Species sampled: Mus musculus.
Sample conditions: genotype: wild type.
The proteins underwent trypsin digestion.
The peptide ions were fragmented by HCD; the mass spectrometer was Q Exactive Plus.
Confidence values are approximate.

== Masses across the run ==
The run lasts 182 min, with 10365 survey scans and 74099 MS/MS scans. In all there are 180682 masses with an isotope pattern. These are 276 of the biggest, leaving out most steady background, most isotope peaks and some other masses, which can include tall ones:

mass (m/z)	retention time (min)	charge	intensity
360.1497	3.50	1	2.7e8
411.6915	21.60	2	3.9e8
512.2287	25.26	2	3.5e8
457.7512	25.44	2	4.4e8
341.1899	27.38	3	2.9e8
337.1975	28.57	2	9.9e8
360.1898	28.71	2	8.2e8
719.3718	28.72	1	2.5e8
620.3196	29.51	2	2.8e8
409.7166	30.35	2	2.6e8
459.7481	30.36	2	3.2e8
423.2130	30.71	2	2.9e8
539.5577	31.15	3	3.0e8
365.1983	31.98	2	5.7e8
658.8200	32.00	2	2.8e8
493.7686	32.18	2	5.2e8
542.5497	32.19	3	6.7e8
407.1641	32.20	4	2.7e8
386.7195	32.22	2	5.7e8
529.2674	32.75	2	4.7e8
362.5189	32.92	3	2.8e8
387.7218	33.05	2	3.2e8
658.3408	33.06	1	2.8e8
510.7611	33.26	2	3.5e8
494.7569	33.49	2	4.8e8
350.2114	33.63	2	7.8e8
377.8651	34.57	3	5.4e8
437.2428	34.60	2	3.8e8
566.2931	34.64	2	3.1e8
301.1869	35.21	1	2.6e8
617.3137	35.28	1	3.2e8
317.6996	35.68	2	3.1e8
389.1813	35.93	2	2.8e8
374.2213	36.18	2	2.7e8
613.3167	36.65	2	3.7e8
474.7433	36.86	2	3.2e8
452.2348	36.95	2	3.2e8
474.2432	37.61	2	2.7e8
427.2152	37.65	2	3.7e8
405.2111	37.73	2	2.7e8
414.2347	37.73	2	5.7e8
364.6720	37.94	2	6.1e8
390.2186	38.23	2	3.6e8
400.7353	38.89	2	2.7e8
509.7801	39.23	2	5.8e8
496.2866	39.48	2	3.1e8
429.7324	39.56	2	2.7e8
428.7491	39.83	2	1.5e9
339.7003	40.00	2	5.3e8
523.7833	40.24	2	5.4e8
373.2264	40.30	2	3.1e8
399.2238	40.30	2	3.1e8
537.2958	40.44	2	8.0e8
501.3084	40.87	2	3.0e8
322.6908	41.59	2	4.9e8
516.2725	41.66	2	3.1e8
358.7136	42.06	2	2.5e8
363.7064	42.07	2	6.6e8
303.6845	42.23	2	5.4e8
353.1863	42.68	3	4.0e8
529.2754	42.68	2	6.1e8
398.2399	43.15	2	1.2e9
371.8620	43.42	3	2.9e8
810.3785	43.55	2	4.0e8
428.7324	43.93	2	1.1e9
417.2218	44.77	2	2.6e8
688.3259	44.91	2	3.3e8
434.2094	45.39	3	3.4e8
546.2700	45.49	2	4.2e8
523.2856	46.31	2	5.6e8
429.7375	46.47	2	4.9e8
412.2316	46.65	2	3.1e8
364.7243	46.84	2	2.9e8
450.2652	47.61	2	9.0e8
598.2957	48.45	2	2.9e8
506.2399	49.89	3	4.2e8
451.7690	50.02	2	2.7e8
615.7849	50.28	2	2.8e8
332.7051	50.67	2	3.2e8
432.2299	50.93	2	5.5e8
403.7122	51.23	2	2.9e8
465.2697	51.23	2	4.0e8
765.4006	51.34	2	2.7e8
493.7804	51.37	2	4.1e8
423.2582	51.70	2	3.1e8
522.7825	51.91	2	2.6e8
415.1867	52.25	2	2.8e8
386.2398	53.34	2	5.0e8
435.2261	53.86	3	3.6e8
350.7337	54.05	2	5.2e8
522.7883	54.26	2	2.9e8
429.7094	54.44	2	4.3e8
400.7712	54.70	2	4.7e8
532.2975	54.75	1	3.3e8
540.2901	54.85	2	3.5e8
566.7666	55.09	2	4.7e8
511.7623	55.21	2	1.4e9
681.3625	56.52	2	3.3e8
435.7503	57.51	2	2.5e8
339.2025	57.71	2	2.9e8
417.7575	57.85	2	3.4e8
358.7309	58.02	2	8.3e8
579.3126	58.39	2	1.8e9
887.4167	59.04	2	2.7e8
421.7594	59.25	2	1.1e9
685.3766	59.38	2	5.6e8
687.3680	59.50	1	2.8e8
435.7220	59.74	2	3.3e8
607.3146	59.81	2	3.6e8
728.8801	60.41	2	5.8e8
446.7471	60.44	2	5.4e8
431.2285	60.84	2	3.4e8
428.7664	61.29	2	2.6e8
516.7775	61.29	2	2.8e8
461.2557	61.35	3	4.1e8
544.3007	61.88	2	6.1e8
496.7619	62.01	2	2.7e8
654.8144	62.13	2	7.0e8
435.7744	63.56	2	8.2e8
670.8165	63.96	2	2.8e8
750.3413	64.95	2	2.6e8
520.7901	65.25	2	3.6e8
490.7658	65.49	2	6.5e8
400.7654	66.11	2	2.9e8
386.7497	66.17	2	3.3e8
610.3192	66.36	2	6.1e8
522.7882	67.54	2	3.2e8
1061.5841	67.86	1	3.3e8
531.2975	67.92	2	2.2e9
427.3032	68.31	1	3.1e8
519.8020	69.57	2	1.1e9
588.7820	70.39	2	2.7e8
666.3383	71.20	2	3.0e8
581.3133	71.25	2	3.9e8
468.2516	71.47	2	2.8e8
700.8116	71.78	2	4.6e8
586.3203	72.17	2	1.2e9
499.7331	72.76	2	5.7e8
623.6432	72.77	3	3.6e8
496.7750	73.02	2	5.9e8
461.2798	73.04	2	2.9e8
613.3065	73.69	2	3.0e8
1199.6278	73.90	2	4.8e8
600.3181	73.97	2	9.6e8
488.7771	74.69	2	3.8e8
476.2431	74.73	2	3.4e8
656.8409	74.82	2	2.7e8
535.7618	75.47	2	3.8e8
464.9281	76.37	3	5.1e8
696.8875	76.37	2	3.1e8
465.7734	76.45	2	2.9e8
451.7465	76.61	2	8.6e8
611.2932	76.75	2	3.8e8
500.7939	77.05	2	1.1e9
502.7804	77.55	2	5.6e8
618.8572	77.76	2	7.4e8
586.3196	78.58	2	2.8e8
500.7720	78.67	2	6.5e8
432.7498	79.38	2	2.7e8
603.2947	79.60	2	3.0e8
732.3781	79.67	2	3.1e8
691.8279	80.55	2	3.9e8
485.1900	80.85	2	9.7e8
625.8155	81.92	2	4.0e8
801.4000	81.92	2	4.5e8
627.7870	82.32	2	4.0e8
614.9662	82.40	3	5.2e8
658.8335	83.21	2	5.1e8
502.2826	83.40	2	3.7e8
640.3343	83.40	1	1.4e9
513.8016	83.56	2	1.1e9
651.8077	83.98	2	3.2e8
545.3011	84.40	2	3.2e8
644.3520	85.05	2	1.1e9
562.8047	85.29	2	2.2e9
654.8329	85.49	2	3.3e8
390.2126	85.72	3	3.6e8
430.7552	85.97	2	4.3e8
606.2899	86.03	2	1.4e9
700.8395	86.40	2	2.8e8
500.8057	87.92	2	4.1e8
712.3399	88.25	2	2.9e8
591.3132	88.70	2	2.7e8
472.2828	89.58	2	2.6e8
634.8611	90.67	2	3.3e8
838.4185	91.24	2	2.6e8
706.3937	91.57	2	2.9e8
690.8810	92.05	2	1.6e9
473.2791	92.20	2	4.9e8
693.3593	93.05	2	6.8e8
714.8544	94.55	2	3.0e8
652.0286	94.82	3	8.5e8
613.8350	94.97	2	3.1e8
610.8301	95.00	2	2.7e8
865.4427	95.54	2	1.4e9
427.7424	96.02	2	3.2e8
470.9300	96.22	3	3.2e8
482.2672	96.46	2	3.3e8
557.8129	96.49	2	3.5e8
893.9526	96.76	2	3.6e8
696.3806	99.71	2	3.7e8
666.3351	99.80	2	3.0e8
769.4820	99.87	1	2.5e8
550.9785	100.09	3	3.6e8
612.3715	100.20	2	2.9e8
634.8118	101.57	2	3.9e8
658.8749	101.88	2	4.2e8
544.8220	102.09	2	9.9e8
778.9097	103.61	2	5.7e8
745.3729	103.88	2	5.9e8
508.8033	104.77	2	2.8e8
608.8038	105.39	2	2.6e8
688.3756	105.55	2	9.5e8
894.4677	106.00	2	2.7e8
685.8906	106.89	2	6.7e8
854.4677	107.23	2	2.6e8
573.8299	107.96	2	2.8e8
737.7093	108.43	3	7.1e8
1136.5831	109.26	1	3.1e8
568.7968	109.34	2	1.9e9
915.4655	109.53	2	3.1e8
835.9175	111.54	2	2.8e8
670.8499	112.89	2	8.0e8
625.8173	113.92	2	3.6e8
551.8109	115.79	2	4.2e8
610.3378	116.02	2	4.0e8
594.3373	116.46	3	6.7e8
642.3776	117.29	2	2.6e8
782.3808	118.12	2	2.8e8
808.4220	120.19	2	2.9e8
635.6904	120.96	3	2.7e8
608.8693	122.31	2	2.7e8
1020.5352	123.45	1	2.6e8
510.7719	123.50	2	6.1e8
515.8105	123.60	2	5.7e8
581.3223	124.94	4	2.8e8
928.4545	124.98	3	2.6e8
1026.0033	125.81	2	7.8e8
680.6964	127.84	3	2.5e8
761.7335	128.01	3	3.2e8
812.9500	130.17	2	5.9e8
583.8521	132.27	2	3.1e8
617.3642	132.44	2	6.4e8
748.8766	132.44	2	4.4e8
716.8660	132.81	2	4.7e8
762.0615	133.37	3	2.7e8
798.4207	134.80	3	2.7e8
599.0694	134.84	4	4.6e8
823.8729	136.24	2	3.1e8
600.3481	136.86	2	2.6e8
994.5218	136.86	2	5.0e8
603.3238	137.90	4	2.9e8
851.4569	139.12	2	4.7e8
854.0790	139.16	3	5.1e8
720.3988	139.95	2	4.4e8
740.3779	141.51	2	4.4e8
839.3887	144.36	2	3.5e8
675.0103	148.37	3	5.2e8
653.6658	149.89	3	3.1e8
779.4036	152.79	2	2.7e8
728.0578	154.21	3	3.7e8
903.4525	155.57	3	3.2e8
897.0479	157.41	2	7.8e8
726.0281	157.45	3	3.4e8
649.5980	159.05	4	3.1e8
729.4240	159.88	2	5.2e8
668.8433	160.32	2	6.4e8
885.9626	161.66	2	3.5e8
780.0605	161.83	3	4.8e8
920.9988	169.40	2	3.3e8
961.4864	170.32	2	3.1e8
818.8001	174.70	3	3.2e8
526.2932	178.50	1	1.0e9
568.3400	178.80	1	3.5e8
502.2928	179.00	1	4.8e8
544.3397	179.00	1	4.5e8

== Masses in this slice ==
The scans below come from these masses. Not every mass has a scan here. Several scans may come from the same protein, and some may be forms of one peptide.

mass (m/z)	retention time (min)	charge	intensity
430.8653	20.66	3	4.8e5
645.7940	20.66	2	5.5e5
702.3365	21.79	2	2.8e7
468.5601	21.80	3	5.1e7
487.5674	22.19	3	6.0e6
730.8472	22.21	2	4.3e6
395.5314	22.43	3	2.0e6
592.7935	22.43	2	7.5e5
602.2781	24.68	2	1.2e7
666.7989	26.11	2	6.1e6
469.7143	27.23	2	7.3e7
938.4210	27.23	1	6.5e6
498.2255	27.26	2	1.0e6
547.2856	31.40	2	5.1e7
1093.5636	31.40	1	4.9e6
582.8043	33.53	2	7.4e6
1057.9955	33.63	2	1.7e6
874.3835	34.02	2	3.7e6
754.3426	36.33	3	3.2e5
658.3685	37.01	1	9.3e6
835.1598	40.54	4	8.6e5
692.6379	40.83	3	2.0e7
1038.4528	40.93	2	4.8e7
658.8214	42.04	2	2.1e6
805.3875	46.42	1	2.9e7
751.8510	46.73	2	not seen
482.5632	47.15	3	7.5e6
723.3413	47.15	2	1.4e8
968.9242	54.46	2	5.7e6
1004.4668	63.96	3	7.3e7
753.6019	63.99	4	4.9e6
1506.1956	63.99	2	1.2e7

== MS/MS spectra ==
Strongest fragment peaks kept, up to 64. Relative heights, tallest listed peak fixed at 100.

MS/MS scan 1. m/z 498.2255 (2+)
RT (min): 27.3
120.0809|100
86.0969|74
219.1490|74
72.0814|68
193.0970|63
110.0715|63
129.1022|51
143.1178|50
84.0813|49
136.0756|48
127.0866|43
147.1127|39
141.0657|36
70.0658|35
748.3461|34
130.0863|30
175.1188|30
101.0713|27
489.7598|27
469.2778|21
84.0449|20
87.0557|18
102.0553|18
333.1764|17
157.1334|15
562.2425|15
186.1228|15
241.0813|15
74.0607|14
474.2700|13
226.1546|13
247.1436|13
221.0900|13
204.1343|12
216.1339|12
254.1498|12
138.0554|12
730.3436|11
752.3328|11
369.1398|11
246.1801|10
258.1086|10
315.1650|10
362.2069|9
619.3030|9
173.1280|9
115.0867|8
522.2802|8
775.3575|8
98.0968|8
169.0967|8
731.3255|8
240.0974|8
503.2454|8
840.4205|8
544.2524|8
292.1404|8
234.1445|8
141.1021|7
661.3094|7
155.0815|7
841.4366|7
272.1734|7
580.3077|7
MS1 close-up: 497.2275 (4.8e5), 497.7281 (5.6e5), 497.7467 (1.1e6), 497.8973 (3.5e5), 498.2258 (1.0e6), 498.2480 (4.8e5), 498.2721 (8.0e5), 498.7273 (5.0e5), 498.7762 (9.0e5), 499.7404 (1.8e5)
Ions assigned:
y1 +K	147.11
y2 +E(+57.02)	333.18
y4 +ND	562.24
y5 +V	661.31
y6 +N	775.36
b2 +GY	221.09
y1-H2O	129.10
y1-NH3	130.09
y2-H2O	315.17
a2	193.10
V immonium	72.08
K-NH3 immonium	84.08
N immonium	87.06
Y immonium	136.08
Best hit: GYNVNDE(+57.02)K (0.75)
Protein: Brain acid soluble protein 1 (Basp1, Q91XV3), if the peptide is right

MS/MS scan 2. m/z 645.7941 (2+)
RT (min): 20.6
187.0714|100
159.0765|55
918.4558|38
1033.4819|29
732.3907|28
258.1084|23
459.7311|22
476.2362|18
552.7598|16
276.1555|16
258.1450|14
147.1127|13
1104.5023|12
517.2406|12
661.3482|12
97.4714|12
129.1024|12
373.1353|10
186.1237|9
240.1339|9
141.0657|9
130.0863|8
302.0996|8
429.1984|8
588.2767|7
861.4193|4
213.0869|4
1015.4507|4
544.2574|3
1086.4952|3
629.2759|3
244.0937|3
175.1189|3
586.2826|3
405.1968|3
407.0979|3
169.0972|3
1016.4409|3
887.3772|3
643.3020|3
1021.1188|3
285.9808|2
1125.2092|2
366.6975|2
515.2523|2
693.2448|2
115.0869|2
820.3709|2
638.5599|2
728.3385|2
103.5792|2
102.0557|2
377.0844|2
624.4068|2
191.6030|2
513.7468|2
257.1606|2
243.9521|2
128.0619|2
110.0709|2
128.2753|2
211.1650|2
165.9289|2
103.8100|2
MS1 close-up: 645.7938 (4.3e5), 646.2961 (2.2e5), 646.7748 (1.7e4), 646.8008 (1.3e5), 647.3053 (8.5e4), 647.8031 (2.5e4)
Ions assigned:
y1 +K	147.11
y2 +E	276.16
y3 +E	405.20
y4 +A	476.24
y5 +K(+57.02)	661.35
y6 +A	732.39
y6 2+	366.70
y7 +E	861.42
y8 +G	918.46
y8 2+	459.73
y9 +D	1033.48
y9 2+	517.24
y10 +A	1104.50
y10 2+	552.76
y11 2+ +A	588.28
b2 +DA	187.07
b3 +A	258.11
b4 +D	373.14
y1-H2O	129.10
y1-NH3	130.09
y2-H2O	258.15
y9-NH3	1016.44
y10-H2O	1086.50
y10-NH3 2+	544.26
a2	159.08
internal ADG	244.09
internal AK(+57.02)	257.16
internal DGE	302.10
E immonium	102.06
Best hit: DAADGEAK(+57.02)AEEK (0.90)
Protein: Brain acid soluble protein 1 (Basp1, Q91XV3)

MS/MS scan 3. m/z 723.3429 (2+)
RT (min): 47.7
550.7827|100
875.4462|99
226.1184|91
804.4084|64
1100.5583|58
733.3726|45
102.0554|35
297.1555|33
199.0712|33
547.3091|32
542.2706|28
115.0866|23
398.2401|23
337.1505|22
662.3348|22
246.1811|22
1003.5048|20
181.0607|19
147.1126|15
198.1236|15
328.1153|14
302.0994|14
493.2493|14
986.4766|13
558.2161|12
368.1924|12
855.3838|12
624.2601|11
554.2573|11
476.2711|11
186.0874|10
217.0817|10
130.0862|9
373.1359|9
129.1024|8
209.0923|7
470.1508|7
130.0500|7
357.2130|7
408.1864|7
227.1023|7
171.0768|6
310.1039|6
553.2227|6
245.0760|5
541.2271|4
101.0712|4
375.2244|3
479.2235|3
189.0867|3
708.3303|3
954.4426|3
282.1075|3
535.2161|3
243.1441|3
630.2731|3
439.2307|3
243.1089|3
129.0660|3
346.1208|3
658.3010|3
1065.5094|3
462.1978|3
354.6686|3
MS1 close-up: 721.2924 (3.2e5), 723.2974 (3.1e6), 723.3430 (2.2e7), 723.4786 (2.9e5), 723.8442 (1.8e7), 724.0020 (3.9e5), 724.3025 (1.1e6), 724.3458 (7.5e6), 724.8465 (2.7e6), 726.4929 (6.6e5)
Ions assigned:
y1 +K	147.11
y2 +V	246.18
y3 +E	375.22
y4 +T	476.27
y5 +A	547.31
y6 +D	662.33
y7 +A	733.37
y8 +A	804.41
y9 +A	875.45
y10 +Q	1003.50
y11 +P	1100.56
y11 2+	550.78
b2 +ES	217.08
b3 +E	346.12
y1-H2O	129.10
y1-NH3	130.09
y3-H2O	357.21
y10-NH3	986.48
y10-H2O 2+	493.25
y11-NH3 2+	542.27
b2-H2O	199.07
b3-H2O	328.12
b5-H2O	553.22
b6-H2O	624.26
a1	102.06
a2	189.09
internal PQ-CO	198.12
internal EP-H2O	209.09
internal PQ	226.12
internal EP	227.10
internal PQA	297.16
internal PQAA	368.19
internal PQAAA	439.23
internal PQAAAD	554.26
Q immonium	101.07
Best hit: ESEPQAAADATEVK (0.99)
Protein: Brain acid soluble protein 1 (Basp1, Q91XV3)

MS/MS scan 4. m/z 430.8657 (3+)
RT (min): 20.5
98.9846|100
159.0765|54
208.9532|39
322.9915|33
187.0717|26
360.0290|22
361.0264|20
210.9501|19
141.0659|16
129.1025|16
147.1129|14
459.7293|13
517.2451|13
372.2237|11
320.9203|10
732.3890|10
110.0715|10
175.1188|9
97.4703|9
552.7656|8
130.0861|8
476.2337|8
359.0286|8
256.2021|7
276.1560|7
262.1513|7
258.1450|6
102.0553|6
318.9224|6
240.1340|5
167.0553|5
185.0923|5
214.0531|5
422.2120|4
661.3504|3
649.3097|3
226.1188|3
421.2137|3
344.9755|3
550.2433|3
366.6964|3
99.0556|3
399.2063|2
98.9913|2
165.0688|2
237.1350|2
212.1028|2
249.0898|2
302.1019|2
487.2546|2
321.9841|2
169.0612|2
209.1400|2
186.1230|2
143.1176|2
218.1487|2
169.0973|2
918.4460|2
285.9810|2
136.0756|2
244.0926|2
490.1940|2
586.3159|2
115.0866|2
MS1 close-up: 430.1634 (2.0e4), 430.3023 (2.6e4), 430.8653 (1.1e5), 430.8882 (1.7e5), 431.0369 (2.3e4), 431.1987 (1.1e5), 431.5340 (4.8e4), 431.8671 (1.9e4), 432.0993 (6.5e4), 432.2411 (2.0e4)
Same neutral mass as scan 2, at another charge and at about the same time. Recurring here: that scan's y4, y5, y6, y6 2+, y8, y8 2+, y9 2+ and y10 2+.
Ions assigned:
y1 +K	147.11
y2 +E	276.16
y4 +AE	476.23
y5 +K(+57.02)	661.35
y6 +A	732.39
y6 2+	366.70
y8 +GE	918.45
y8 2+	459.73
y9 2+ +D	517.25
y10 2+ +A	552.77
b2 +DA	187.07
y1-H2O	129.10
y1-NH3	130.09
y2-H2O	258.15
y7-H2O 2+	422.21
b2-H2O	169.06
a2	159.08
internal ADG	244.09
E immonium	102.06
Best hit: DAADGEAK(+57.02)AEEK (0.75)
Protein: Brain acid soluble protein 1 (Basp1, Q91XV3), if the peptide is right

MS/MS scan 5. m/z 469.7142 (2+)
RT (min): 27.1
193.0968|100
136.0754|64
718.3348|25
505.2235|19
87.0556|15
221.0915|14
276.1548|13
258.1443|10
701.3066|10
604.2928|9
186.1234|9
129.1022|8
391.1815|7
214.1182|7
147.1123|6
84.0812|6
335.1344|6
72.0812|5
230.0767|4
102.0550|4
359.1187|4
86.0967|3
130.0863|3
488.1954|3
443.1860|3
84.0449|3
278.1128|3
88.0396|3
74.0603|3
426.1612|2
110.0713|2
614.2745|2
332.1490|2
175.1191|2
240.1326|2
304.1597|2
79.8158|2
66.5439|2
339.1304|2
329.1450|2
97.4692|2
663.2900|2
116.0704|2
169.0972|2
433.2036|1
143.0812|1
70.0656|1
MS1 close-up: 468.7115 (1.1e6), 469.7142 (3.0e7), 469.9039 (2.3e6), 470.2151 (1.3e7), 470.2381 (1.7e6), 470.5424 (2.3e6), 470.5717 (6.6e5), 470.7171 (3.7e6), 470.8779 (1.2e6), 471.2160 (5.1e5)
Ions assigned:
y1 +K	147.11
y2 +E	276.15
y3 +D	391.18
y4 +N	505.22
y5 +V	604.29
y6 +N	718.33
b2 +GY	221.09
b3 +N	335.13
y1-H2O	129.10
y1-NH3	130.09
y2-H2O	258.14
y4-NH3	488.20
y6-NH3	701.31
a2	193.10
internal NV-CO	186.12
internal NV	214.12
internal ND	230.08
internal YN	278.11
internal VND	329.15
internal NDE	359.12
internal NVND	443.19
V immonium	72.08
E-H2O immonium	84.04
K-NH3 immonium	84.08
N immonium	87.06
D immonium	88.04
E immonium	102.06
Y immonium	136.08
Best hit: GYNVNDEK (0.99)
Protein: Brain acid soluble protein 1 (Basp1, Q91XV3)

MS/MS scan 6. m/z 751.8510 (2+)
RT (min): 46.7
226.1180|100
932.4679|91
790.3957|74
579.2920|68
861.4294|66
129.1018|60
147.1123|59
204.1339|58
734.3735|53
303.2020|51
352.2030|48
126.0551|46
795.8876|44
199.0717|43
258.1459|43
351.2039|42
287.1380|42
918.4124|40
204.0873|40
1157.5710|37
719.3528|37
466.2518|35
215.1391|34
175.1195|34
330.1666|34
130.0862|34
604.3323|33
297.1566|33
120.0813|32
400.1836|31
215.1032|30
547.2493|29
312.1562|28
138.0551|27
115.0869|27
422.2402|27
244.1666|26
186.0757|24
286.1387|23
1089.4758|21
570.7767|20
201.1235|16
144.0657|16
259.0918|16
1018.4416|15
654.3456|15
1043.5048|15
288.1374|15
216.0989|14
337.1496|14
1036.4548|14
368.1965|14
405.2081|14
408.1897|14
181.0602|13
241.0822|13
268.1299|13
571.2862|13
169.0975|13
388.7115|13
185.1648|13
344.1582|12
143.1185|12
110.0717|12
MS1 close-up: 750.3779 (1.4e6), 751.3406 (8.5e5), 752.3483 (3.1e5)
Ions assigned:
y1 +K	147.11
y5	604.33
y6 +D	719.35
y7 +A	790.40
y8 +A	861.43
y9 +A	932.47
y11 +PQ	1157.57
y11 2+	579.29
y1-H2O	129.10
y1-NH3	130.09
y10-NH3	1043.50
y11-NH3 2+	570.78
b2-H2O	199.07
internal PQA	297.16
Best hit: ESEPQAAADATE(+57.02)VK (0.35) or ESEPQAAADATEVK(+57.02) (0.10)
Protein: Brain acid soluble protein 1 (Basp1, Q91XV3), if the peptide is right

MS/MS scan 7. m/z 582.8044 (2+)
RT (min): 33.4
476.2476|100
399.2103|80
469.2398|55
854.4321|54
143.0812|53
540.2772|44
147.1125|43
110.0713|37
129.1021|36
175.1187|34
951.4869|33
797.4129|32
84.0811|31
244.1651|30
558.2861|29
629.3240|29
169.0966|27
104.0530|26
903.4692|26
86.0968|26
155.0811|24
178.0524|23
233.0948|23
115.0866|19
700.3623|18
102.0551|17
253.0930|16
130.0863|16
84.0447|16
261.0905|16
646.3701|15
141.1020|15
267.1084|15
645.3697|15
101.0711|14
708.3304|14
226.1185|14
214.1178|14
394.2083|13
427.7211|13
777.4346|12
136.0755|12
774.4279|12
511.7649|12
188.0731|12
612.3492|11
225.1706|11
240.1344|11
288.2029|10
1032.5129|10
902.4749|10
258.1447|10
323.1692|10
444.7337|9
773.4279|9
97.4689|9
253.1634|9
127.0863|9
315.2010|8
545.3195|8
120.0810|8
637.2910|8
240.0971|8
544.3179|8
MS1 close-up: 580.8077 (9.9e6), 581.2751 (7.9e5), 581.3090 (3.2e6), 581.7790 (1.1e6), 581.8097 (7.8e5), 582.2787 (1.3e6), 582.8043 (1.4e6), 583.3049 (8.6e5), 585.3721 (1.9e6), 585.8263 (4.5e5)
Ions assigned:
y1 +K	147.11
y2 +P	244.17
y3 +A	315.20
y6 +GGE	558.29
y7 +A	629.32
y8 +A	700.36
y9 +P	797.41
y9 2+	399.21
y10 +G	854.43
y10 2+	427.72
y11 +P	951.49
y11 2+	476.25
y12 2+ +A	511.76
b2 +AA	143.08
b3 +A	214.12
y1-H2O	129.10
y1-NH3	130.09
y6-H2O	540.28
a2	115.09
internal PG-CO	127.09
internal AP-CO	141.10
internal PG	155.08
internal AP	169.10
internal APG	226.12
internal AAP	240.13
internal APGP	323.17
internal PGPAA	394.21
E-H2O immonium	84.04
K-NH3 immonium	84.08
E immonium	102.06
Best hit: AAAPGPAAGGEAPK (0.99)
Protein: Brain acid soluble protein 1 (Basp1, Q91XV3)

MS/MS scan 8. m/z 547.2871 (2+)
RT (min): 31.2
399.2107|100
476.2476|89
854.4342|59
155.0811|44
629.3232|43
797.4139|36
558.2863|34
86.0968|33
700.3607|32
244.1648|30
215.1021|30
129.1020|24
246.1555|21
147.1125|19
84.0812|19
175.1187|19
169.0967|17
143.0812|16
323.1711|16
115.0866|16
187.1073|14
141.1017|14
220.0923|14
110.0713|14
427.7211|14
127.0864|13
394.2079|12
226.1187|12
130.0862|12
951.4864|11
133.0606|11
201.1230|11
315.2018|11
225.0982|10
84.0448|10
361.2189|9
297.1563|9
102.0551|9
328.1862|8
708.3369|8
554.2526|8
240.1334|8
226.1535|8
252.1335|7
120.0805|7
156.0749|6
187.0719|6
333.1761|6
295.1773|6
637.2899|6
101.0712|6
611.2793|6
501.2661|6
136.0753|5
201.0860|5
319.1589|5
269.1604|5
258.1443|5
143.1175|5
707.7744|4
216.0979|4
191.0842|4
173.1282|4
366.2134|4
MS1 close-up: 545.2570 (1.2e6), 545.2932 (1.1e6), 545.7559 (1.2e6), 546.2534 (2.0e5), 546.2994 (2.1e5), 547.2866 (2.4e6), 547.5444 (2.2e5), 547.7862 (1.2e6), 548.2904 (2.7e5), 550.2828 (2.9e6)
Compared with scan 7, the neutral mass is about 71.03 Da lighter. Shared peaks include that scan's y7, y8, y9, y9 2+, y10, y10 2+, y11 and y11 2+.
Ions assigned:
y1 +K	147.11
y2 +P	244.16
y3 +A	315.20
y5 +GE	501.27
y6 +G	558.29
y7 +A	629.32
y8 +A	700.36
y9 +P	797.41
y9 2+	399.21
y10 +G	854.43
y10 2+	427.72
y11 +P	951.49
y11 2+	476.25
b2 +AA	143.08
b3 +P	240.13
b4 +G	297.16
b5 +P	394.21
y1-H2O	129.10
y1-NH3	130.09
y2-H2O	226.15
a2	115.09
a4	269.16
a5	366.21
internal PG-CO	127.09
internal AP-CO	141.10
internal PG	155.08
internal AP	169.10
internal GE	187.07
internal EA	201.09
internal APG	226.12
internal PGP	252.13
internal APGP	323.17
E-H2O immonium	84.04
K-NH3 immonium	84.08
E immonium	102.06
Best hit: AAPGPAAGGEAPK (0.99)
Protein: Brain acid soluble protein 1 (Basp1, Q91XV3)

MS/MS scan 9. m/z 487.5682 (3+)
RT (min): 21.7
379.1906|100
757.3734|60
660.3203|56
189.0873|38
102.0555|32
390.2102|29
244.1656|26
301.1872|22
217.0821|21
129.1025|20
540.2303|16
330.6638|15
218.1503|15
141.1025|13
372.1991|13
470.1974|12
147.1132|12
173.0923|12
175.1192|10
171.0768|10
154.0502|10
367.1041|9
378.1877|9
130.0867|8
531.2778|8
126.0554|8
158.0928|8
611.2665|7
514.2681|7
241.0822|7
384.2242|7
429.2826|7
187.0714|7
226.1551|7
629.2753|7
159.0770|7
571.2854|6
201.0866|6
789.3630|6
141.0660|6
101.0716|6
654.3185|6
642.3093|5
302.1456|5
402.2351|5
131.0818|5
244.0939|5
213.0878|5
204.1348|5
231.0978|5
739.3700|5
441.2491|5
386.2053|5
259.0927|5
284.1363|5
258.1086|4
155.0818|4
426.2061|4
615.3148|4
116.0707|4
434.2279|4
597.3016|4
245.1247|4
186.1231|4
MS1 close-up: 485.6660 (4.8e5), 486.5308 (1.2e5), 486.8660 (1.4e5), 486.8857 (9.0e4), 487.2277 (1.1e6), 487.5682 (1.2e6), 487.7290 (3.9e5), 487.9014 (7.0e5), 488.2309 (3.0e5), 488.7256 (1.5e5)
Ions assigned:
y1 +K	147.11
y2 +P	244.17
y4 +GT	402.24
y5 +E	531.28
y6 +E	660.32
y6 2+	330.66
y7 +E	789.36
b3 +K(+57.02)AE	386.21
b6 +GAG	571.29
y1-H2O	129.10
y1-NH3	130.09
y2-H2O	226.16
y4-H2O	384.22
y6-H2O	642.31
b7-H2O	654.32
internal AEG	258.11
E immonium	102.06
Best hit: K(+57.02)AEGAGTEEEGTPK (0.40) or (+57.02)-KAEGAGTEEEGTPK (0.30)
Protein: Brain acid soluble protein 1 (Basp1, Q91XV3), if the peptide is right

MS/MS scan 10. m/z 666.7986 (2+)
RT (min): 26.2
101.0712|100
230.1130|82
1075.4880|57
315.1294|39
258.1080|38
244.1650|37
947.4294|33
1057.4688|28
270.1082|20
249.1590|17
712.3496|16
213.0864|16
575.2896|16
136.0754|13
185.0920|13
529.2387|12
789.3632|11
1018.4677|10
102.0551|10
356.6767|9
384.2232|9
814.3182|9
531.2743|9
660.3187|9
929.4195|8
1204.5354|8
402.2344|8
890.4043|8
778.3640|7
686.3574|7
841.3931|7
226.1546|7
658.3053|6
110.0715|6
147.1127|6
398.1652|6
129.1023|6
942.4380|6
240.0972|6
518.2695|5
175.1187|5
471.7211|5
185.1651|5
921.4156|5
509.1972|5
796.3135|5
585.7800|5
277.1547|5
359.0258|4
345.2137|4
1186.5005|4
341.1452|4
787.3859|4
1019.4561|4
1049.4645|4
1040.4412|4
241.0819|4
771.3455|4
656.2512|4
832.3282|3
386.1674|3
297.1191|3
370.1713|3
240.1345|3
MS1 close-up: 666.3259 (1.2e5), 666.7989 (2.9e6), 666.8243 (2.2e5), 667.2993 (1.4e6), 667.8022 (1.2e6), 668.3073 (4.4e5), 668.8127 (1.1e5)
Ions assigned:
y1 +K	147.11
y2 +P	244.17
y3 +T	345.21
y4 +G	402.23
y5 +E	531.27
y6 +E	660.32
y7 +E	789.36
y8 +T	890.40
y9 +G	947.43
y10 +A	1018.47
y11 +G	1075.49
y12 +E	1204.54
b2 +(+57.02)-AE	258.11
b3 +G	315.13
b4 +A	386.17
y1-H2O	129.10
y2-H2O	226.15
y4-H2O	384.22
y7-H2O	771.35
y9-H2O	929.42
y11-H2O	1057.47
y11-H2O 2+	529.24
b2-H2O	240.10
b3-H2O	297.12
a1	101.07
a2	230.11
E immonium	102.06
Best hit: (+57.02)-AEGAGTEEEGTPK (0.55) or AE(+57.02)GAGTEEEGTPK (0.15)
Protein: Brain acid soluble protein 1 (Basp1, Q91XV3), if the peptide is right

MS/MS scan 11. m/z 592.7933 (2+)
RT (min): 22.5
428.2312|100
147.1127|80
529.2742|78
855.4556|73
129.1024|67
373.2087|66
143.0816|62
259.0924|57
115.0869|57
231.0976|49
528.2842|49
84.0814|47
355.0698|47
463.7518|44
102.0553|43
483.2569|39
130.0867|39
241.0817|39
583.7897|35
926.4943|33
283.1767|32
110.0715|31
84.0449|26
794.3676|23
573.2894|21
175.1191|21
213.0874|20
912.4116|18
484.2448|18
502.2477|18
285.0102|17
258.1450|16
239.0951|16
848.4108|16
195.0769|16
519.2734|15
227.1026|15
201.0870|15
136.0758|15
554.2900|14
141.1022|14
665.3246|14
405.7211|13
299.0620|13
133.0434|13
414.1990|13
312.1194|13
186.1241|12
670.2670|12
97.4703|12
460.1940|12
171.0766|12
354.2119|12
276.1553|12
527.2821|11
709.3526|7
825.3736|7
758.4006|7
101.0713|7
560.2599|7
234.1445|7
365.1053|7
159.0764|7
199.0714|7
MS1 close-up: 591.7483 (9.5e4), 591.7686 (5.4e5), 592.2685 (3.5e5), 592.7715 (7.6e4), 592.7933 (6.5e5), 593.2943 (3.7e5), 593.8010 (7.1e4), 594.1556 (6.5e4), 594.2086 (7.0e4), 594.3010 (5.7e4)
Ions assigned:
y1 +K	147.11
y2 +E	276.16
y3 +P	373.21
y4 +E	502.25
y5 +A	573.29
y6 +K(+57.02)	758.40
y7 +P	855.46
y7 2+	428.23
y8 +A	926.49
y8 2+	463.75
b2 +EE	259.09
y1-H2O	129.10
y1-NH3	130.09
y2-H2O	258.15
y4-H2O	484.24
b2-H2O	241.08
b3-H2O	312.12
b6-H2O	665.32
b7-H2O	794.37
a1	102.06
a2	231.10
p-H2O 2+	583.79
internal EA	201.09
internal EP	227.10
internal PK(+57.02)	283.18
internal APK(+57.02)	354.21
internal EAPK(+57.02)	483.26
internal PK(+57.02)AEPE	709.35
E-H2O immonium	84.04
K-NH3 immonium	84.08
Best hit: EEAPK(+57.02)AEPEK (0.90)
Protein: Brain acid soluble protein 1 (Basp1, Q91XV3)

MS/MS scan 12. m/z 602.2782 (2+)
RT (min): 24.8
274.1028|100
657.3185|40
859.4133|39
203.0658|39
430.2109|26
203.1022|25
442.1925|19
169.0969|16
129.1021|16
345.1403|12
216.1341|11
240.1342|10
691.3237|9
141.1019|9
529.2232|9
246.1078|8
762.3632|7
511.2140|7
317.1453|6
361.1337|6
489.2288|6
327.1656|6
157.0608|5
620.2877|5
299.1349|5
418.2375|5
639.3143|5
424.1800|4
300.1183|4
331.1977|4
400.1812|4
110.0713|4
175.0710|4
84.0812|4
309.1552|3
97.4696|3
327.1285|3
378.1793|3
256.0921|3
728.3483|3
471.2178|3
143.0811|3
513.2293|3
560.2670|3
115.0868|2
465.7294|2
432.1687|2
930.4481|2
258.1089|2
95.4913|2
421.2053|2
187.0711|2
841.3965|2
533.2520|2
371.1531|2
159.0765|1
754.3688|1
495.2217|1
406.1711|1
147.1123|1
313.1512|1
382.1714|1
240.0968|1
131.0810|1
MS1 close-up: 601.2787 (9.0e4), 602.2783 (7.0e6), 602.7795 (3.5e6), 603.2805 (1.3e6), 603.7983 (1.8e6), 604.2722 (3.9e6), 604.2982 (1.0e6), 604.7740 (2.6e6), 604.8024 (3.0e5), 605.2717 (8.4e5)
Ions assigned:
y2 +PS	203.10
y3 +K	331.20
y5 +DS	533.25
y6 +S	620.29
y7 +A	691.32
y8 +A	762.36
y9 +P	859.41
y9 2+	430.21
y10 +A	930.45
y10 2+	465.73
b2 +SD	203.07
b3 +A	274.10
b4 +A	345.14
b5 +P	442.19
b6 +A	513.23
y9-H2O	841.40
y9-H2O 2+	421.21
b3-H2O	256.09
b4-H2O	327.13
b5-H2O	424.18
b6-H2O	495.22
a2	175.07
a3	246.11
a4	317.15
internal AA-CO	115.09
internal AS-CO	131.08
internal AP-CO	141.10
internal AA	143.08
internal AS	159.08
internal AP	169.10
internal DA	187.07
internal SK	216.13
internal AAP	240.13
internal DAA	258.11
internal PAAS	327.17
internal ASDS	361.13
internal PAASDS	529.22
K-NH3 immonium	84.08
Best hit: SDAAPAASDSKPS (0.99)
Protein: Brain acid soluble protein 1 (Basp1, Q91XV3)

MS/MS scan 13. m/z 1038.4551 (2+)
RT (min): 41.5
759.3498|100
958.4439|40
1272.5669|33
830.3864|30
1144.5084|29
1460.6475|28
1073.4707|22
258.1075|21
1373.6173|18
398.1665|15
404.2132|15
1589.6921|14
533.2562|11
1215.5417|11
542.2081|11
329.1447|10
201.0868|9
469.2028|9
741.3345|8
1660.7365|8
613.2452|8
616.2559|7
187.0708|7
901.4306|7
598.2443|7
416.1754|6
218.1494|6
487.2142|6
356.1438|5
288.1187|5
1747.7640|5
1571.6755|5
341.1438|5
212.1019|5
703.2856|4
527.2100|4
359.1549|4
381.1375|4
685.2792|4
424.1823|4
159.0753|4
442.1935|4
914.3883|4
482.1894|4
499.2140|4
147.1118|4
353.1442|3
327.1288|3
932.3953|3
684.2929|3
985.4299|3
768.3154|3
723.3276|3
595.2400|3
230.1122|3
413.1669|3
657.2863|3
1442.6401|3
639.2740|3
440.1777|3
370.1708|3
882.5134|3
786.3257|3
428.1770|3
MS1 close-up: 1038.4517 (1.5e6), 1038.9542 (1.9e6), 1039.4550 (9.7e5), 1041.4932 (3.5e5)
Ions assigned:
y1 +K	147.11
y2 +A	218.15
y4 +GE	404.21
y5 +E	533.26
y7 +PE	759.35
y8 +A	830.39
y9 +A	901.43
y10 +G	958.44
y11 +D	1073.47
y12 +A	1144.51
y13 +A	1215.54
y14 +G	1272.57
y15 +T	1373.62
y16 +S	1460.65
y17 +E	1589.69
y18 +A	1660.74
y19 +S	1747.76
b3 +AGE	258.11
b4 +A	329.14
b5 +S	416.18
b6 +A	487.21
b7 +E	616.26
b8 +S	703.29
b11 +TGA	932.40
y7-H2O	741.33
y16-H2O	1442.64
y17-H2O	1571.68
b5-H2O	398.17
b6-H2O	469.20
b7-H2O	598.24
b8-H2O	685.28
b9-H2O	786.33
b11-H2O	914.39
a3	230.11
internal AS	159.08
internal GE	187.07
internal EA	201.09
internal EAS	288.12
internal PEE	356.14
internal EASA	359.15
internal PEEG	413.17
internal PEEGE	542.21
internal PEEGEA	613.25
Best hit: AGEASAESTGAADGAAPEEGEAK (0.99)
Protein: Brain acid soluble protein 1 (Basp1, Q91XV3)

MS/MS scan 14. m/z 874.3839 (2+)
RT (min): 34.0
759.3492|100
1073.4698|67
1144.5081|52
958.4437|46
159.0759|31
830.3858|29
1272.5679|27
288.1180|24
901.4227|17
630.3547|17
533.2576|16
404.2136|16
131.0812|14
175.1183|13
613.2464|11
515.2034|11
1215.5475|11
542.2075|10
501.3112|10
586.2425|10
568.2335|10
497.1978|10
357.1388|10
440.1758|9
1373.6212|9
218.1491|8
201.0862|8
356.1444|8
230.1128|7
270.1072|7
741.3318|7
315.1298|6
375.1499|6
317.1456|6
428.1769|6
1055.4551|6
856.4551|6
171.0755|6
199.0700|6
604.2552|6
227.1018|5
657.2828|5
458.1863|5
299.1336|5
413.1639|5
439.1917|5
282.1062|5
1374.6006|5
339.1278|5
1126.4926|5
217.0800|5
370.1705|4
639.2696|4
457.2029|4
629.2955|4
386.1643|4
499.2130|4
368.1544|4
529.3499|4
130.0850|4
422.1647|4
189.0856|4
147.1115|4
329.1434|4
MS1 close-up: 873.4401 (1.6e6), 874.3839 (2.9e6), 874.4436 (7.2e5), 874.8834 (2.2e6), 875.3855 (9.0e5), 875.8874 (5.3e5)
Relative to scan 13, this peptide measures about 328.14 Da lighter. Recurring here: that scan's y8, y9, y10, y11, y12, y13, y14 and y15. Shifted by that mass: that scan's b6 to 159.08 (b2 here), b7 to 288.12 (b3 here), b8 to 375.15 (b4 here), b11 to 604.26 (b7 here).
Ions assigned:
y1 +K	147.11
y2 +A	218.15
y4 +GE	404.21
y5 +E	533.26
y7 +PE	759.35
y8 +A	830.39
y9 +A	901.42
y10 +G	958.44
y11 +D	1073.47
y12 +A	1144.51
y13 +A	1215.55
y14 +G	1272.57
y15 +T	1373.62
b2 +SA	159.08
b3 +E	288.12
b4 +S	375.15
b7 +TGA	604.26
y1-NH3	130.09
y7-H2O	741.33
y11-H2O	1055.46
y12-H2O	1126.49
b3-H2O	270.11
b4-H2O	357.14
b5-H2O	458.19
b6-H2O	515.20
b7-H2O	586.24
b8-H2O	657.28
a2	131.08
internal ST-H2O	171.08
internal ST	189.09
internal ES-H2O	199.07
internal AE	201.09
internal ES	217.08
internal PE	227.10
internal TGA	230.11
internal GAAD	315.13
internal STGA	317.15
internal PEE	356.14
internal PEEG	413.16
internal PEEGE	542.21
internal PEEGEA	613.25
Best hit: SAESTGAADGAAPEEGEAK (0.99)
Protein: Brain acid soluble protein 1 (Basp1, Q91XV3)

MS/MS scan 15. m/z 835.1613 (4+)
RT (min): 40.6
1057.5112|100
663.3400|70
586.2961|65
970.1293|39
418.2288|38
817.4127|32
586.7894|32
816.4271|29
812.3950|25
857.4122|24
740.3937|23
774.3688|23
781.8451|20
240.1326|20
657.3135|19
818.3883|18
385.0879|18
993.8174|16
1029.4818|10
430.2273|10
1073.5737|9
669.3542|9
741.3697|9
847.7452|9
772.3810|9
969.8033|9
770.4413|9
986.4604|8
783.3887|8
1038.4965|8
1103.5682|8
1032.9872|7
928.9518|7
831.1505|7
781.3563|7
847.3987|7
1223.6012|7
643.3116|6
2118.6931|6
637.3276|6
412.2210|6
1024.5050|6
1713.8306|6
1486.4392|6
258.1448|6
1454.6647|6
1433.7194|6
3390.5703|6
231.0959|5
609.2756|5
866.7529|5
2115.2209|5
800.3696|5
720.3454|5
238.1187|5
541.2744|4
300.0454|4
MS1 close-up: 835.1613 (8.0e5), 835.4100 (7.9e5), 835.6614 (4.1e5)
Ions assigned:
y4	418.23
y11	1057.51
y18	1713.83
y18 2+	857.41
y22 2+	1029.48
y24 3+ +AK(+58.01)	772.38
y26 3+ +PE	847.75
y27 3+ +G	866.75
y31 3+	970.13
y32 3+ +A	993.82
b4	430.23
b7 +PAA	669.35
b8 +A	740.39
y17-NH3 2+	800.37
b4-H2O	412.22
internal APA	240.13
Best hit: KTEAPAAAGPEAK(+58.01)SDAAPAASDSKPSSAEPAPSSK (0.35)
Protein: Brain acid soluble protein 1 (Basp1, Q91XV3), if the peptide is right

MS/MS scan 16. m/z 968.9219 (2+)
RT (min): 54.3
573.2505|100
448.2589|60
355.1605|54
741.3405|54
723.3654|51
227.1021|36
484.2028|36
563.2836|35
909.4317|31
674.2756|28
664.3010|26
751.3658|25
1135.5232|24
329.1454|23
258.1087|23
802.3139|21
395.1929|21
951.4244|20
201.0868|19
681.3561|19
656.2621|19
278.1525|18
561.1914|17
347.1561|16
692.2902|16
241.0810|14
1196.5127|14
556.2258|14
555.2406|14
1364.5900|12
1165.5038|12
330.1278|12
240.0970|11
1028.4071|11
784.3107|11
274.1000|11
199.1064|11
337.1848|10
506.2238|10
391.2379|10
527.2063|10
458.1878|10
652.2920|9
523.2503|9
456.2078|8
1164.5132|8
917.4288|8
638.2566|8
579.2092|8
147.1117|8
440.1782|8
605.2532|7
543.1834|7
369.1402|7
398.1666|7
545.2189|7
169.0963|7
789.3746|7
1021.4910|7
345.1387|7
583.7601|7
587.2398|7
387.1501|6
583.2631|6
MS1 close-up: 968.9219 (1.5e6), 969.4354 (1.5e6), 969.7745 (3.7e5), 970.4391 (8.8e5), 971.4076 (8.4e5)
Ions assigned:
y3 +QEA	347.16
y5 +PE	573.25
y7 +PA	741.34
y9 +PA	909.43
y11 +PE	1135.52
b3 +SEG	274.10
b4 +A	345.14
b6 +AE	545.22
b8 +EQ	802.31
b10 +PE	1028.41
b12 +PA	1196.51
b14 +PA	1364.59
y2-H2O	201.09
y3-H2O	329.15
y3-NH3	330.13
y4-H2O	458.19
y5-H2O	555.24
y5-NH3	556.23
b5-H2O	398.17
b6-H2O	527.21
b7-H2O	656.26
b8-H2O	784.31
internal PA	169.10
internal PE-CO	199.11
internal PE	227.10
internal EQ-H2O	240.10
internal EQ	258.11
internal PAPA	337.18
internal EQP	355.16
internal EEQ-H2O	369.14
internal EEQ	387.15
internal PEPA	395.19
internal EEQP	484.20
internal PAPEQ	523.25
internal PEPAPA	563.28
internal PAPEQE	652.29
Best hit: SEGAAEEQPEPAPAPEQEA (0.99)
Protein: Brain acid soluble protein 1 (Basp1, Q91XV3)

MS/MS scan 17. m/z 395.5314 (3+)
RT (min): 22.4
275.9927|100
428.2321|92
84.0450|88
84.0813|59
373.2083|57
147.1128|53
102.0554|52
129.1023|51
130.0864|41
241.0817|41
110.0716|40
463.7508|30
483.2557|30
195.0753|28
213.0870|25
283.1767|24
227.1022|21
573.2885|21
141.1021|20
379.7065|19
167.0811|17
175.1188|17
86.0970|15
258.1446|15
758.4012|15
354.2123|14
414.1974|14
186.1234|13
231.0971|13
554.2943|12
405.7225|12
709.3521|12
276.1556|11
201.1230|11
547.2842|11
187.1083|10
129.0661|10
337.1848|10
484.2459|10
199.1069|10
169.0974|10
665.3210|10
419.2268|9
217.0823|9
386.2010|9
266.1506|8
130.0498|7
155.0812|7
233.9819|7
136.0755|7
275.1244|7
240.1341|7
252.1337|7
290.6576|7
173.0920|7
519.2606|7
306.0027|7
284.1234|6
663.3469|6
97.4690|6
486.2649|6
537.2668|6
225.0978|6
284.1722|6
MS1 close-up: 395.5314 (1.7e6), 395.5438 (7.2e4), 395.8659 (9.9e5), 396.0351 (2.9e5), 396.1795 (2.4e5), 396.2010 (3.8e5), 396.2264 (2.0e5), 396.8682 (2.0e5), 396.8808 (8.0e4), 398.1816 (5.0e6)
The same neutral mass as scan 11, at another charge and at about the same time. The peaks in common include that scan's y1, y2, y3, y5, y6, y7 2+ and y8 2+.
Ions assigned:
y1 +K	147.11
y2 +E	276.16
y3 +P	373.21
y3 2+	187.11
y5 +AE	573.29
y6 +K(+57.02)	758.40
y6 2+	379.71
y7 2+ +P	428.23
y8 2+ +A	463.75
y1-H2O	129.10
y1-NH3	130.09
y2-H2O	258.14
y7-H2O 2+	419.23
b2-H2O	241.08
b6-H2O	665.32
a1	102.06
a2	231.10
internal APK(+57.02)	354.21
internal K(+57.02)AE	386.20
internal EAPK(+57.02)	483.26
internal PK(+57.02)AEPE	709.35
E-H2O immonium	84.05
K-NH3 immonium	84.08
Best hit: EEAPK(+57.02)AEPEK (0.90)
Protein: Brain acid soluble protein 1 (Basp1, Q91XV3)

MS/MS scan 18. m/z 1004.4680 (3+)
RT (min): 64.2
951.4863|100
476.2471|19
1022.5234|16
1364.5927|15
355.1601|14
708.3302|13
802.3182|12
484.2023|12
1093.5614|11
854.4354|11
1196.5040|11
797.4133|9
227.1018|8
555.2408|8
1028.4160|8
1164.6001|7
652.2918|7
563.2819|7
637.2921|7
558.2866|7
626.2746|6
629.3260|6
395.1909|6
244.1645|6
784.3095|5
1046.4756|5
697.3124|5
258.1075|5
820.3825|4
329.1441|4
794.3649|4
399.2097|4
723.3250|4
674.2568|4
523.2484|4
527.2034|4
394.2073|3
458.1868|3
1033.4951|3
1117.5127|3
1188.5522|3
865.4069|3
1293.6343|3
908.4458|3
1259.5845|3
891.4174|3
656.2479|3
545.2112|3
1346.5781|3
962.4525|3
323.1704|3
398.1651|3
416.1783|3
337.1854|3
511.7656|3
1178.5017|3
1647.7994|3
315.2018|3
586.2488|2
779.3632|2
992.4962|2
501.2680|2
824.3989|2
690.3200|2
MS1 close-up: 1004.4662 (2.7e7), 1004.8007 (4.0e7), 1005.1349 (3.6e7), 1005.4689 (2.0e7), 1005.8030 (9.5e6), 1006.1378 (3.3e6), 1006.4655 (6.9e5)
Compared with scan 16, this peptide measures about 1074.55 Da heavier. Recurring here: scan 16's b8, b10, b12 and b14. Shifted by that mass: scan 16's y5 to 1647.80 (y18 here).
Ions assigned:
y2 +PK	244.16
y3 +A	315.20
y5 +GE	501.27
y6 +G	558.29
y7 +A	629.33
y9 +PA	797.41
y9 2+	399.21
y10 +G	854.44
y11 +P	951.49
y11 2+	476.25
y12 +A	1022.52
y12 2+	511.77
y13 +A	1093.56
y14 +A	1164.60
y15 +E	1293.63
y18 +PEQ	1647.80
y18 2+	824.40
y20 2+ +PA	908.45
y22 2+ +PA	992.50
b5	416.18
b7 +EE	674.26
b8 +Q	802.32
b10 +PE	1028.42
b12 +PA	1196.50
b14 +PA	1364.59
b5-H2O	398.17
b6-H2O	527.20
b7-H2O	656.25
b8-H2O	784.31
b12-H2O	1178.50
b14-H2O	1346.58
internal PE	227.10
internal EQ	258.11
internal APGP	323.17
internal QEA	329.14
internal PAPA	337.19
internal EQP	355.16
internal PGPAA	394.21
internal PEPA	395.19
internal AEEQ	458.19
internal EEQP	484.20
internal PAPEQ	523.25
internal PEQEA	555.24
internal PEPAPA	563.28
internal PEQEAA	626.27
internal PAPEQE	652.29
Best hit: SEGAAEEQPEPAPAPEQEAAAPGPAAGGEAPK (0.99)
Protein: Brain acid soluble protein 1 (Basp1, Q91XV3)

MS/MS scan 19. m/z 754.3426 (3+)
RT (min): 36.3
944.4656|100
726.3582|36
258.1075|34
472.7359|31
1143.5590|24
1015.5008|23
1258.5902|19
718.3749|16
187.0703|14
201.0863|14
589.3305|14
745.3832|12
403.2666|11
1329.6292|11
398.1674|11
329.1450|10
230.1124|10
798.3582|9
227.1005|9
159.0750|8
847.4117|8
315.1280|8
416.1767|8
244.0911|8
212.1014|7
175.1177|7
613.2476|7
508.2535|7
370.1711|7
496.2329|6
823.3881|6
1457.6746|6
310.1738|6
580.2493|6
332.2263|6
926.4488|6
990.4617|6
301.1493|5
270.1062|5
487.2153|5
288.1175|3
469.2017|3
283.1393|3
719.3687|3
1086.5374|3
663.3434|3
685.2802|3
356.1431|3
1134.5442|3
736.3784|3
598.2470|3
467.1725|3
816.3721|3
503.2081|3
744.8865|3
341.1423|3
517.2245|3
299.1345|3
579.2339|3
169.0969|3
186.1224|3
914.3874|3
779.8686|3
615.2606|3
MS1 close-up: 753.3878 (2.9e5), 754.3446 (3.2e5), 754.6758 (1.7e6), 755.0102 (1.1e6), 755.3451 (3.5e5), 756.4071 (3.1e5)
Against scan 13, this peptide measures about 185.11 Da heavier. Shared peaks include scan 13's b3, b4, b5 and b6. Shifted by that mass: that scan's y1 to 332.23 (y2 here), y2 to 403.27 (y3 here), y4 to 589.33 (y5 here), y5 to 718.37 (y6 here), y7 to 944.47 (y8 here).
Ions assigned:
y2 +K(+57.02)K	332.23
y3 +A	403.27
y5 +GE	589.33
y6 +E	718.37
y7 +E	847.41
y8 +P	944.47
y8 2+	472.74
y9 +A	1015.50
y9 2+	508.25
y10 +A	1086.54
y11 +G	1143.56
y12 +D	1258.59
y13 +A	1329.63
y15 +GA	1457.67
y16 2+ +T	779.87
y17 2+ +S	823.39
b3 +AGE	258.11
b4 +A	329.15
b5 +S	416.18
b6 +A	487.22
y8-H2O	926.45
b5-H2O	398.17
b6-H2O	469.20
b7-H2O	598.25
b8-H2O	685.28
b11-H2O	914.39
a3	230.11
a4	301.15
internal AS	159.08
internal AP	169.10
internal GE	187.07
internal EA	201.09
internal PE	227.10
internal ADG	244.09
internal EAS-H2O	270.11
internal EAS	288.12
internal GAAD	315.13
internal PEE	356.14
internal PEEGEA	613.25
Best hit: AGEASAESTGAADGAAPEEGEAK(+57.02)K (0.60) or AGEASAESTGAADGAAPEEGEAKK(+57.02) (0.10)
Protein: Brain acid soluble protein 1 (Basp1, Q91XV3), if the peptide is right

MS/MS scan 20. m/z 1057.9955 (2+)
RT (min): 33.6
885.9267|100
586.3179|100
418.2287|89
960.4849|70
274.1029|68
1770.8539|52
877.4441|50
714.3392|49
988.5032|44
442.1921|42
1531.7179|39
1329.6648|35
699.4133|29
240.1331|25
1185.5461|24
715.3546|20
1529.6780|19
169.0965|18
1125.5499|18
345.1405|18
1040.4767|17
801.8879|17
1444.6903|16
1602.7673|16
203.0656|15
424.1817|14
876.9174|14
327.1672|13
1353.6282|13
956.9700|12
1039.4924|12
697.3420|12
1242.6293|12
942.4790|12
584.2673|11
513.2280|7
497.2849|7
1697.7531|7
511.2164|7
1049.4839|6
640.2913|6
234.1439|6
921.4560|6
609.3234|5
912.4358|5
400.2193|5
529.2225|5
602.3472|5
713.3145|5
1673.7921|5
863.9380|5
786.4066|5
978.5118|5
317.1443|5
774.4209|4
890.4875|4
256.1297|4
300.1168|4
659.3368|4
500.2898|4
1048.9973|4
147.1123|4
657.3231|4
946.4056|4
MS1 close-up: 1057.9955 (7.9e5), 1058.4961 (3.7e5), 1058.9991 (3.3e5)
Against scan 12, the neutral mass is about 911.43 Da heavier. The peaks in common include that scan's b2, b3, b4, b5 and b6. Shifted by that mass: scan 12's y3 to 1242.63 (y12 here), y5 to 1444.69 (y14 here), y6 to 1531.72 (y15 here), y7 to 1602.77 (y16 here), y8 to 1673.79 (y17 here).
Ions assigned:
y1 +K	147.11
y2 +S	234.14
y4 +PS	418.23
y6 +PA	586.32
y7 +E	715.35
y8 +A	786.41
y12	1242.63
y13 +S	1329.66
y14 +D	1444.69
y15 +S	1531.72
y16 +A	1602.77
y16 2+	801.89
y17 +A	1673.79
y18 +P	1770.85
y18 2+	885.93
y19 2+ +A	921.46
y20 2+ +A	956.97
b2 +SD	203.07
b3 +A	274.10
b4 +A	345.14
b5 +P	442.19
b6 +A	513.23
b7 +A	584.27
b16	1529.68
b18 +PA	1697.75
y4-H2O	400.22
y7-H2O	697.34
y11-H2O	1039.49
y14-NH3 2+	714.34
y18-H2O 2+	876.92
y19-H2O 2+	912.44
b5-H2O	424.18
a4	317.14
p-H2O 2+	1049.00
p-NH3 2+	1049.48
internal AP	169.10
internal AAP	240.13
internal APS	256.13
internal PAAS	327.17
internal PAASDS	529.22
Best hit: SDAAPAASDSK(+57.02)PSSAEPAPSSK (0.75)
Protein: Brain acid soluble protein 1 (Basp1, Q91XV3), if the peptide is right

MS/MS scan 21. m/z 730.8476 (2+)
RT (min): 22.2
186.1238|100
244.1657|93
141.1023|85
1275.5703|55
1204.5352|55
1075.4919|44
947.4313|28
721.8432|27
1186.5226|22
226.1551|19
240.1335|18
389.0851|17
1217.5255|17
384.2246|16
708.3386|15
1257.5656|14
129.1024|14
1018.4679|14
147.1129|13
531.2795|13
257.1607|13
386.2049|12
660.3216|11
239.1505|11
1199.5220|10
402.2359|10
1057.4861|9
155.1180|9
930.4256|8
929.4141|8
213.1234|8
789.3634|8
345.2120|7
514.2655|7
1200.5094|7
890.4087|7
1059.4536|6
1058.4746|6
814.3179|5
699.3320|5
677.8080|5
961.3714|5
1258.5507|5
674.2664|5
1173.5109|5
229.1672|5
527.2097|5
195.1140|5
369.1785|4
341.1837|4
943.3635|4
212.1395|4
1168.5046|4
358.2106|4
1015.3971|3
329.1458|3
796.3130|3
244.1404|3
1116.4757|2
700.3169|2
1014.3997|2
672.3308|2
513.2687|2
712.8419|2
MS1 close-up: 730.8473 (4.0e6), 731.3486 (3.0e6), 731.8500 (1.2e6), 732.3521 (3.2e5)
Ions assigned:
y1 +K	147.11
y2 +P	244.17
y3 +T	345.21
y4 +G	402.24
y5 +E	531.28
y6 +E	660.32
y7 +E	789.36
y8 +T	890.41
y9 +G	947.43
y10 +A	1018.47
y11 +G	1075.49
y12 +E	1204.54
y13 +A	1275.57
b1 +(+57.02)-K	186.12
b2 +A	257.16
b3 +E	386.20
b5 +GA	514.27
b7 +GT	672.33
b9 +EE	930.43
b10 +E	1059.45
b11 +G	1116.48
b12 +T	1217.53
y1-H2O	129.10
y2-H2O	226.16
y4-H2O	384.22
y5-H2O	513.27
y9-H2O	929.41
y11-H2O	1057.49
y11-NH3	1058.47
y12-H2O	1186.52
y13-H2O	1257.57
y13-NH3	1258.55
b2-H2O	239.15
b2-NH3	240.13
b3-NH3	369.18
b12-H2O	1199.52
b12-NH3	1200.51
a2	229.17
a3	358.21
p-H2O 2+	721.84
internal AEGA	329.15
Best hit: (+57.02)-KAEGAGTEEEGTPK (0.85) or K(+57.02)AEGAGTEEEGTPK (0.05)
Protein: Brain acid soluble protein 1 (Basp1, Q91XV3)

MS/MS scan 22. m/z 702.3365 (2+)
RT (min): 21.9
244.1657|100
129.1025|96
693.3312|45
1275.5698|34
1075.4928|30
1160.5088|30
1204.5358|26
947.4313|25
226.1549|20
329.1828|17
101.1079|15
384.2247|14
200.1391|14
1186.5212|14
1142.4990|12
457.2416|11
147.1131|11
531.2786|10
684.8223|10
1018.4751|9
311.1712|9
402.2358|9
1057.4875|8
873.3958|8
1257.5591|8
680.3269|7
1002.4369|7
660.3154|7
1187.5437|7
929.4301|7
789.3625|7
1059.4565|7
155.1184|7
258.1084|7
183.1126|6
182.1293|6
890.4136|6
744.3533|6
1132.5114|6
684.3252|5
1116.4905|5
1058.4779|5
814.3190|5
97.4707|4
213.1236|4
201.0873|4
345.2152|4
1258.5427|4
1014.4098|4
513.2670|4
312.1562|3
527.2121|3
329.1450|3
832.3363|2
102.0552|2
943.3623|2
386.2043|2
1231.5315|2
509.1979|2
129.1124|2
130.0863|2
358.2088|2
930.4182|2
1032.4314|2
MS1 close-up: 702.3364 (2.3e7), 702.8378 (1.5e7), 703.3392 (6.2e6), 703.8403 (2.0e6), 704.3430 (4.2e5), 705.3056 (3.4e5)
Against scan 21, this peptide measures about 57.02 Da lighter. Recurring here: that scan's y6, y7, y8, y9, y10, y11, y12 and y13. Moved by the same mass: scan 21's b2 to 200.14, b3 to 329.18, b5 to 457.24, b9 to 873.40, b10 to 1002.44.
Ions assigned:
y1 +K	147.11
y2 +P	244.17
y3 +T	345.22
y4 +G	402.24
y5 +E	531.28
y6 +E	660.32
y7 +E	789.36
y8 +T	890.41
y9 +G	947.43
y10 +A	1018.48
y11 +G	1075.49
y12 +E	1204.54
y13 +A	1275.57
b2 +KA	200.14
b3 +E	329.18
b4 +G	386.20
b5 +A	457.24
b8 +GTE	744.35
b9 +E	873.40
b10 +E	1002.44
b11 +G	1059.46
b12 +T	1160.51
b13 +P	1257.56
y1-H2O	129.10
y1-NH3	130.09
y2-H2O	226.15
y4-H2O	384.22
y5-H2O	513.27
y9-H2O	929.43
y11-H2O	1057.49
y12-H2O	1186.52
y13-NH3	1258.54
b2-H2O	182.13
b2-NH3	183.11
b3-H2O	311.17
b3-NH3	312.16
b12-H2O	1142.50
a1	101.11
a4	358.21
a12	1132.51
p-H2O 2+	693.33
internal AE	201.09
internal AEG	258.11
internal AEGA	329.15
E immonium	102.06
Best hit: KAEGAGTEEEGTPK (0.99)
Protein: Brain acid soluble protein 1 (Basp1, Q91XV3)

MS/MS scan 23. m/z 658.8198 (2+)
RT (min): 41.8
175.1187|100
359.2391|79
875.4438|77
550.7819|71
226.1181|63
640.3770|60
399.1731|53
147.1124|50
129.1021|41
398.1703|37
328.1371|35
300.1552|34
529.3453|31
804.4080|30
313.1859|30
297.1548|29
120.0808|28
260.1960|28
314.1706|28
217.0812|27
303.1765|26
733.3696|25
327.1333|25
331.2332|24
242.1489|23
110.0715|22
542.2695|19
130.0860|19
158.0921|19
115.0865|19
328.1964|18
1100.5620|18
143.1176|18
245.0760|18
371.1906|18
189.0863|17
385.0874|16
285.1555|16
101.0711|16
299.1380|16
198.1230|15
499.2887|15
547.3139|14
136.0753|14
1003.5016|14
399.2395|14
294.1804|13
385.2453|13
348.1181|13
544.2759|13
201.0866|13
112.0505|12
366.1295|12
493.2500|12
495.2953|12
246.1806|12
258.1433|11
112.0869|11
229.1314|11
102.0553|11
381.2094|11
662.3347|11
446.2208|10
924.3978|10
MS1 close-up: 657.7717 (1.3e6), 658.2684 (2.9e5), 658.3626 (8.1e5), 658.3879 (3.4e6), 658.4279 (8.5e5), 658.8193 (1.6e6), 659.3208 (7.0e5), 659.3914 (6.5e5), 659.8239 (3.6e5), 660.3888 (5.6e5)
Compared with scan 3, the neutral mass is about 129.05 Da lighter. Shared peaks include scan 3's y2, y6, y7, y8, y9, y10, y11 and y11 2+. Moved by the same mass: that scan's b3 to 217.08 (b2 here).
Ions assigned:
y1 +K	147.11
y2 +V	246.18
y6	662.33
y7 +A	733.37
y8 +A	804.41
y9 +A	875.44
y10 +Q	1003.50
y11 +P	1100.56
y11 2+	550.78
b2 +SE	217.08
y1-H2O	129.10
y1-NH3	130.09
y10-H2O 2+	493.25
y11-NH3 2+	542.27
b10-H2O	924.40
a2	189.09
internal PQA	297.15
Q immonium	101.07
E immonium	102.06
Best hit: SEPQAAADATEVK (0.99)
Protein: Brain acid soluble protein 1 (Basp1, Q91XV3)

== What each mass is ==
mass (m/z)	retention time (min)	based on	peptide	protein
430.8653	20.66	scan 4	DAADGEAK(+57.02)AEEK (uncertain)	Basp1, if the peptide is right
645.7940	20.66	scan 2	DAADGEAK(+57.02)AEEK	Basp1
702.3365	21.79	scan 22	KAEGAGTEEEGTPK	Basp1
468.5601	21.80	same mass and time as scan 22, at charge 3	KAEGAGTEEEGTPK	Basp1
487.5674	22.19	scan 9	K(+57.02)AEGAGTEEEGTPK (only a guess)	Basp1, if the peptide is right
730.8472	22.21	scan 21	(+57.02)-KAEGAGTEEEGTPK (site uncertain)	Basp1
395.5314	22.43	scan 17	EEAPK(+57.02)AEPEK	Basp1
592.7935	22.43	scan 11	EEAPK(+57.02)AEPEK	Basp1
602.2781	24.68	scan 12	SDAAPAASDSKPS	Basp1
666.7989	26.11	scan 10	(+57.02)-AEGAGTEEEGTPK (uncertain)	Basp1, if the peptide is right
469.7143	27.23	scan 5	GYNVNDEK	Basp1
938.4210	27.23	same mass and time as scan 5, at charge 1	GYNVNDEK	Basp1
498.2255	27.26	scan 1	GYNVNDE(+57.02)K (uncertain)	Basp1, if the peptide is right
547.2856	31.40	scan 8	AAPGPAAGGEAPK	Basp1
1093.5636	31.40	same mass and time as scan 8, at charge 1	AAPGPAAGGEAPK	Basp1
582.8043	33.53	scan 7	AAAPGPAAGGEAPK	Basp1
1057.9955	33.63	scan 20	SDAAPAASDSK(+57.02)PSSAEPAPSSK (uncertain)	Basp1, if the peptide is right
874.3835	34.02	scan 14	SAESTGAADGAAPEEGEAK	Basp1
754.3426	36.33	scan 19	AGEASAESTGAADGAAPEEGEAK(+57.02)K (uncertain)	Basp1, if the peptide is right
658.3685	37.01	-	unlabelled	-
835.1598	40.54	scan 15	KTEAPAAAGPEAK(+58.01)SDAAPAASDSKPSSAEPAPSSK (only a guess)	Basp1, if the peptide is right
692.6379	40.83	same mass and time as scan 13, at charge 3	AGEASAESTGAADGAAPEEGEAK	Basp1
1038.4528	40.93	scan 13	AGEASAESTGAADGAAPEEGEAK	Basp1
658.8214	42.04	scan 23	SEPQAAADATEVK	Basp1
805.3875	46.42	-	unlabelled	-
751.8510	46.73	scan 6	ESEPQAAADATE(+57.02)VK (only a guess)	Basp1, if the peptide is right
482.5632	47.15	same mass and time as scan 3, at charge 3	ESEPQAAADATEVK	Basp1
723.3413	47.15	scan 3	ESEPQAAADATEVK	Basp1
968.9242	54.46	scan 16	SEGAAEEQPEPAPAPEQEA	Basp1
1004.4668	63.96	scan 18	SEGAAEEQPEPAPAPEQEAAAPGPAAGGEAPK	Basp1
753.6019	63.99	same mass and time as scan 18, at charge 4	SEGAAEEQPEPAPAPEQEAAAPGPAAGGEAPK	Basp1
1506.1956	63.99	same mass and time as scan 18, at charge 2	SEGAAEEQPEPAPAPEQEAAAPGPAAGGEAPK	Basp1

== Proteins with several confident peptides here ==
- Scans 2, 3, 5, 7, 8, 11, 12, 13, 14, 16, 17, 18, 21, 22 and 23: 13 peptides of Brain acid soluble protein 1 (Basp1, Q91XV3). These scans cover residues 11-18, 25-52, 61-72, 82-146 and 160-172 of its 226 residues. Scans 1, 4, 6, 9, 10, 15, 19 and 20 may belong here too.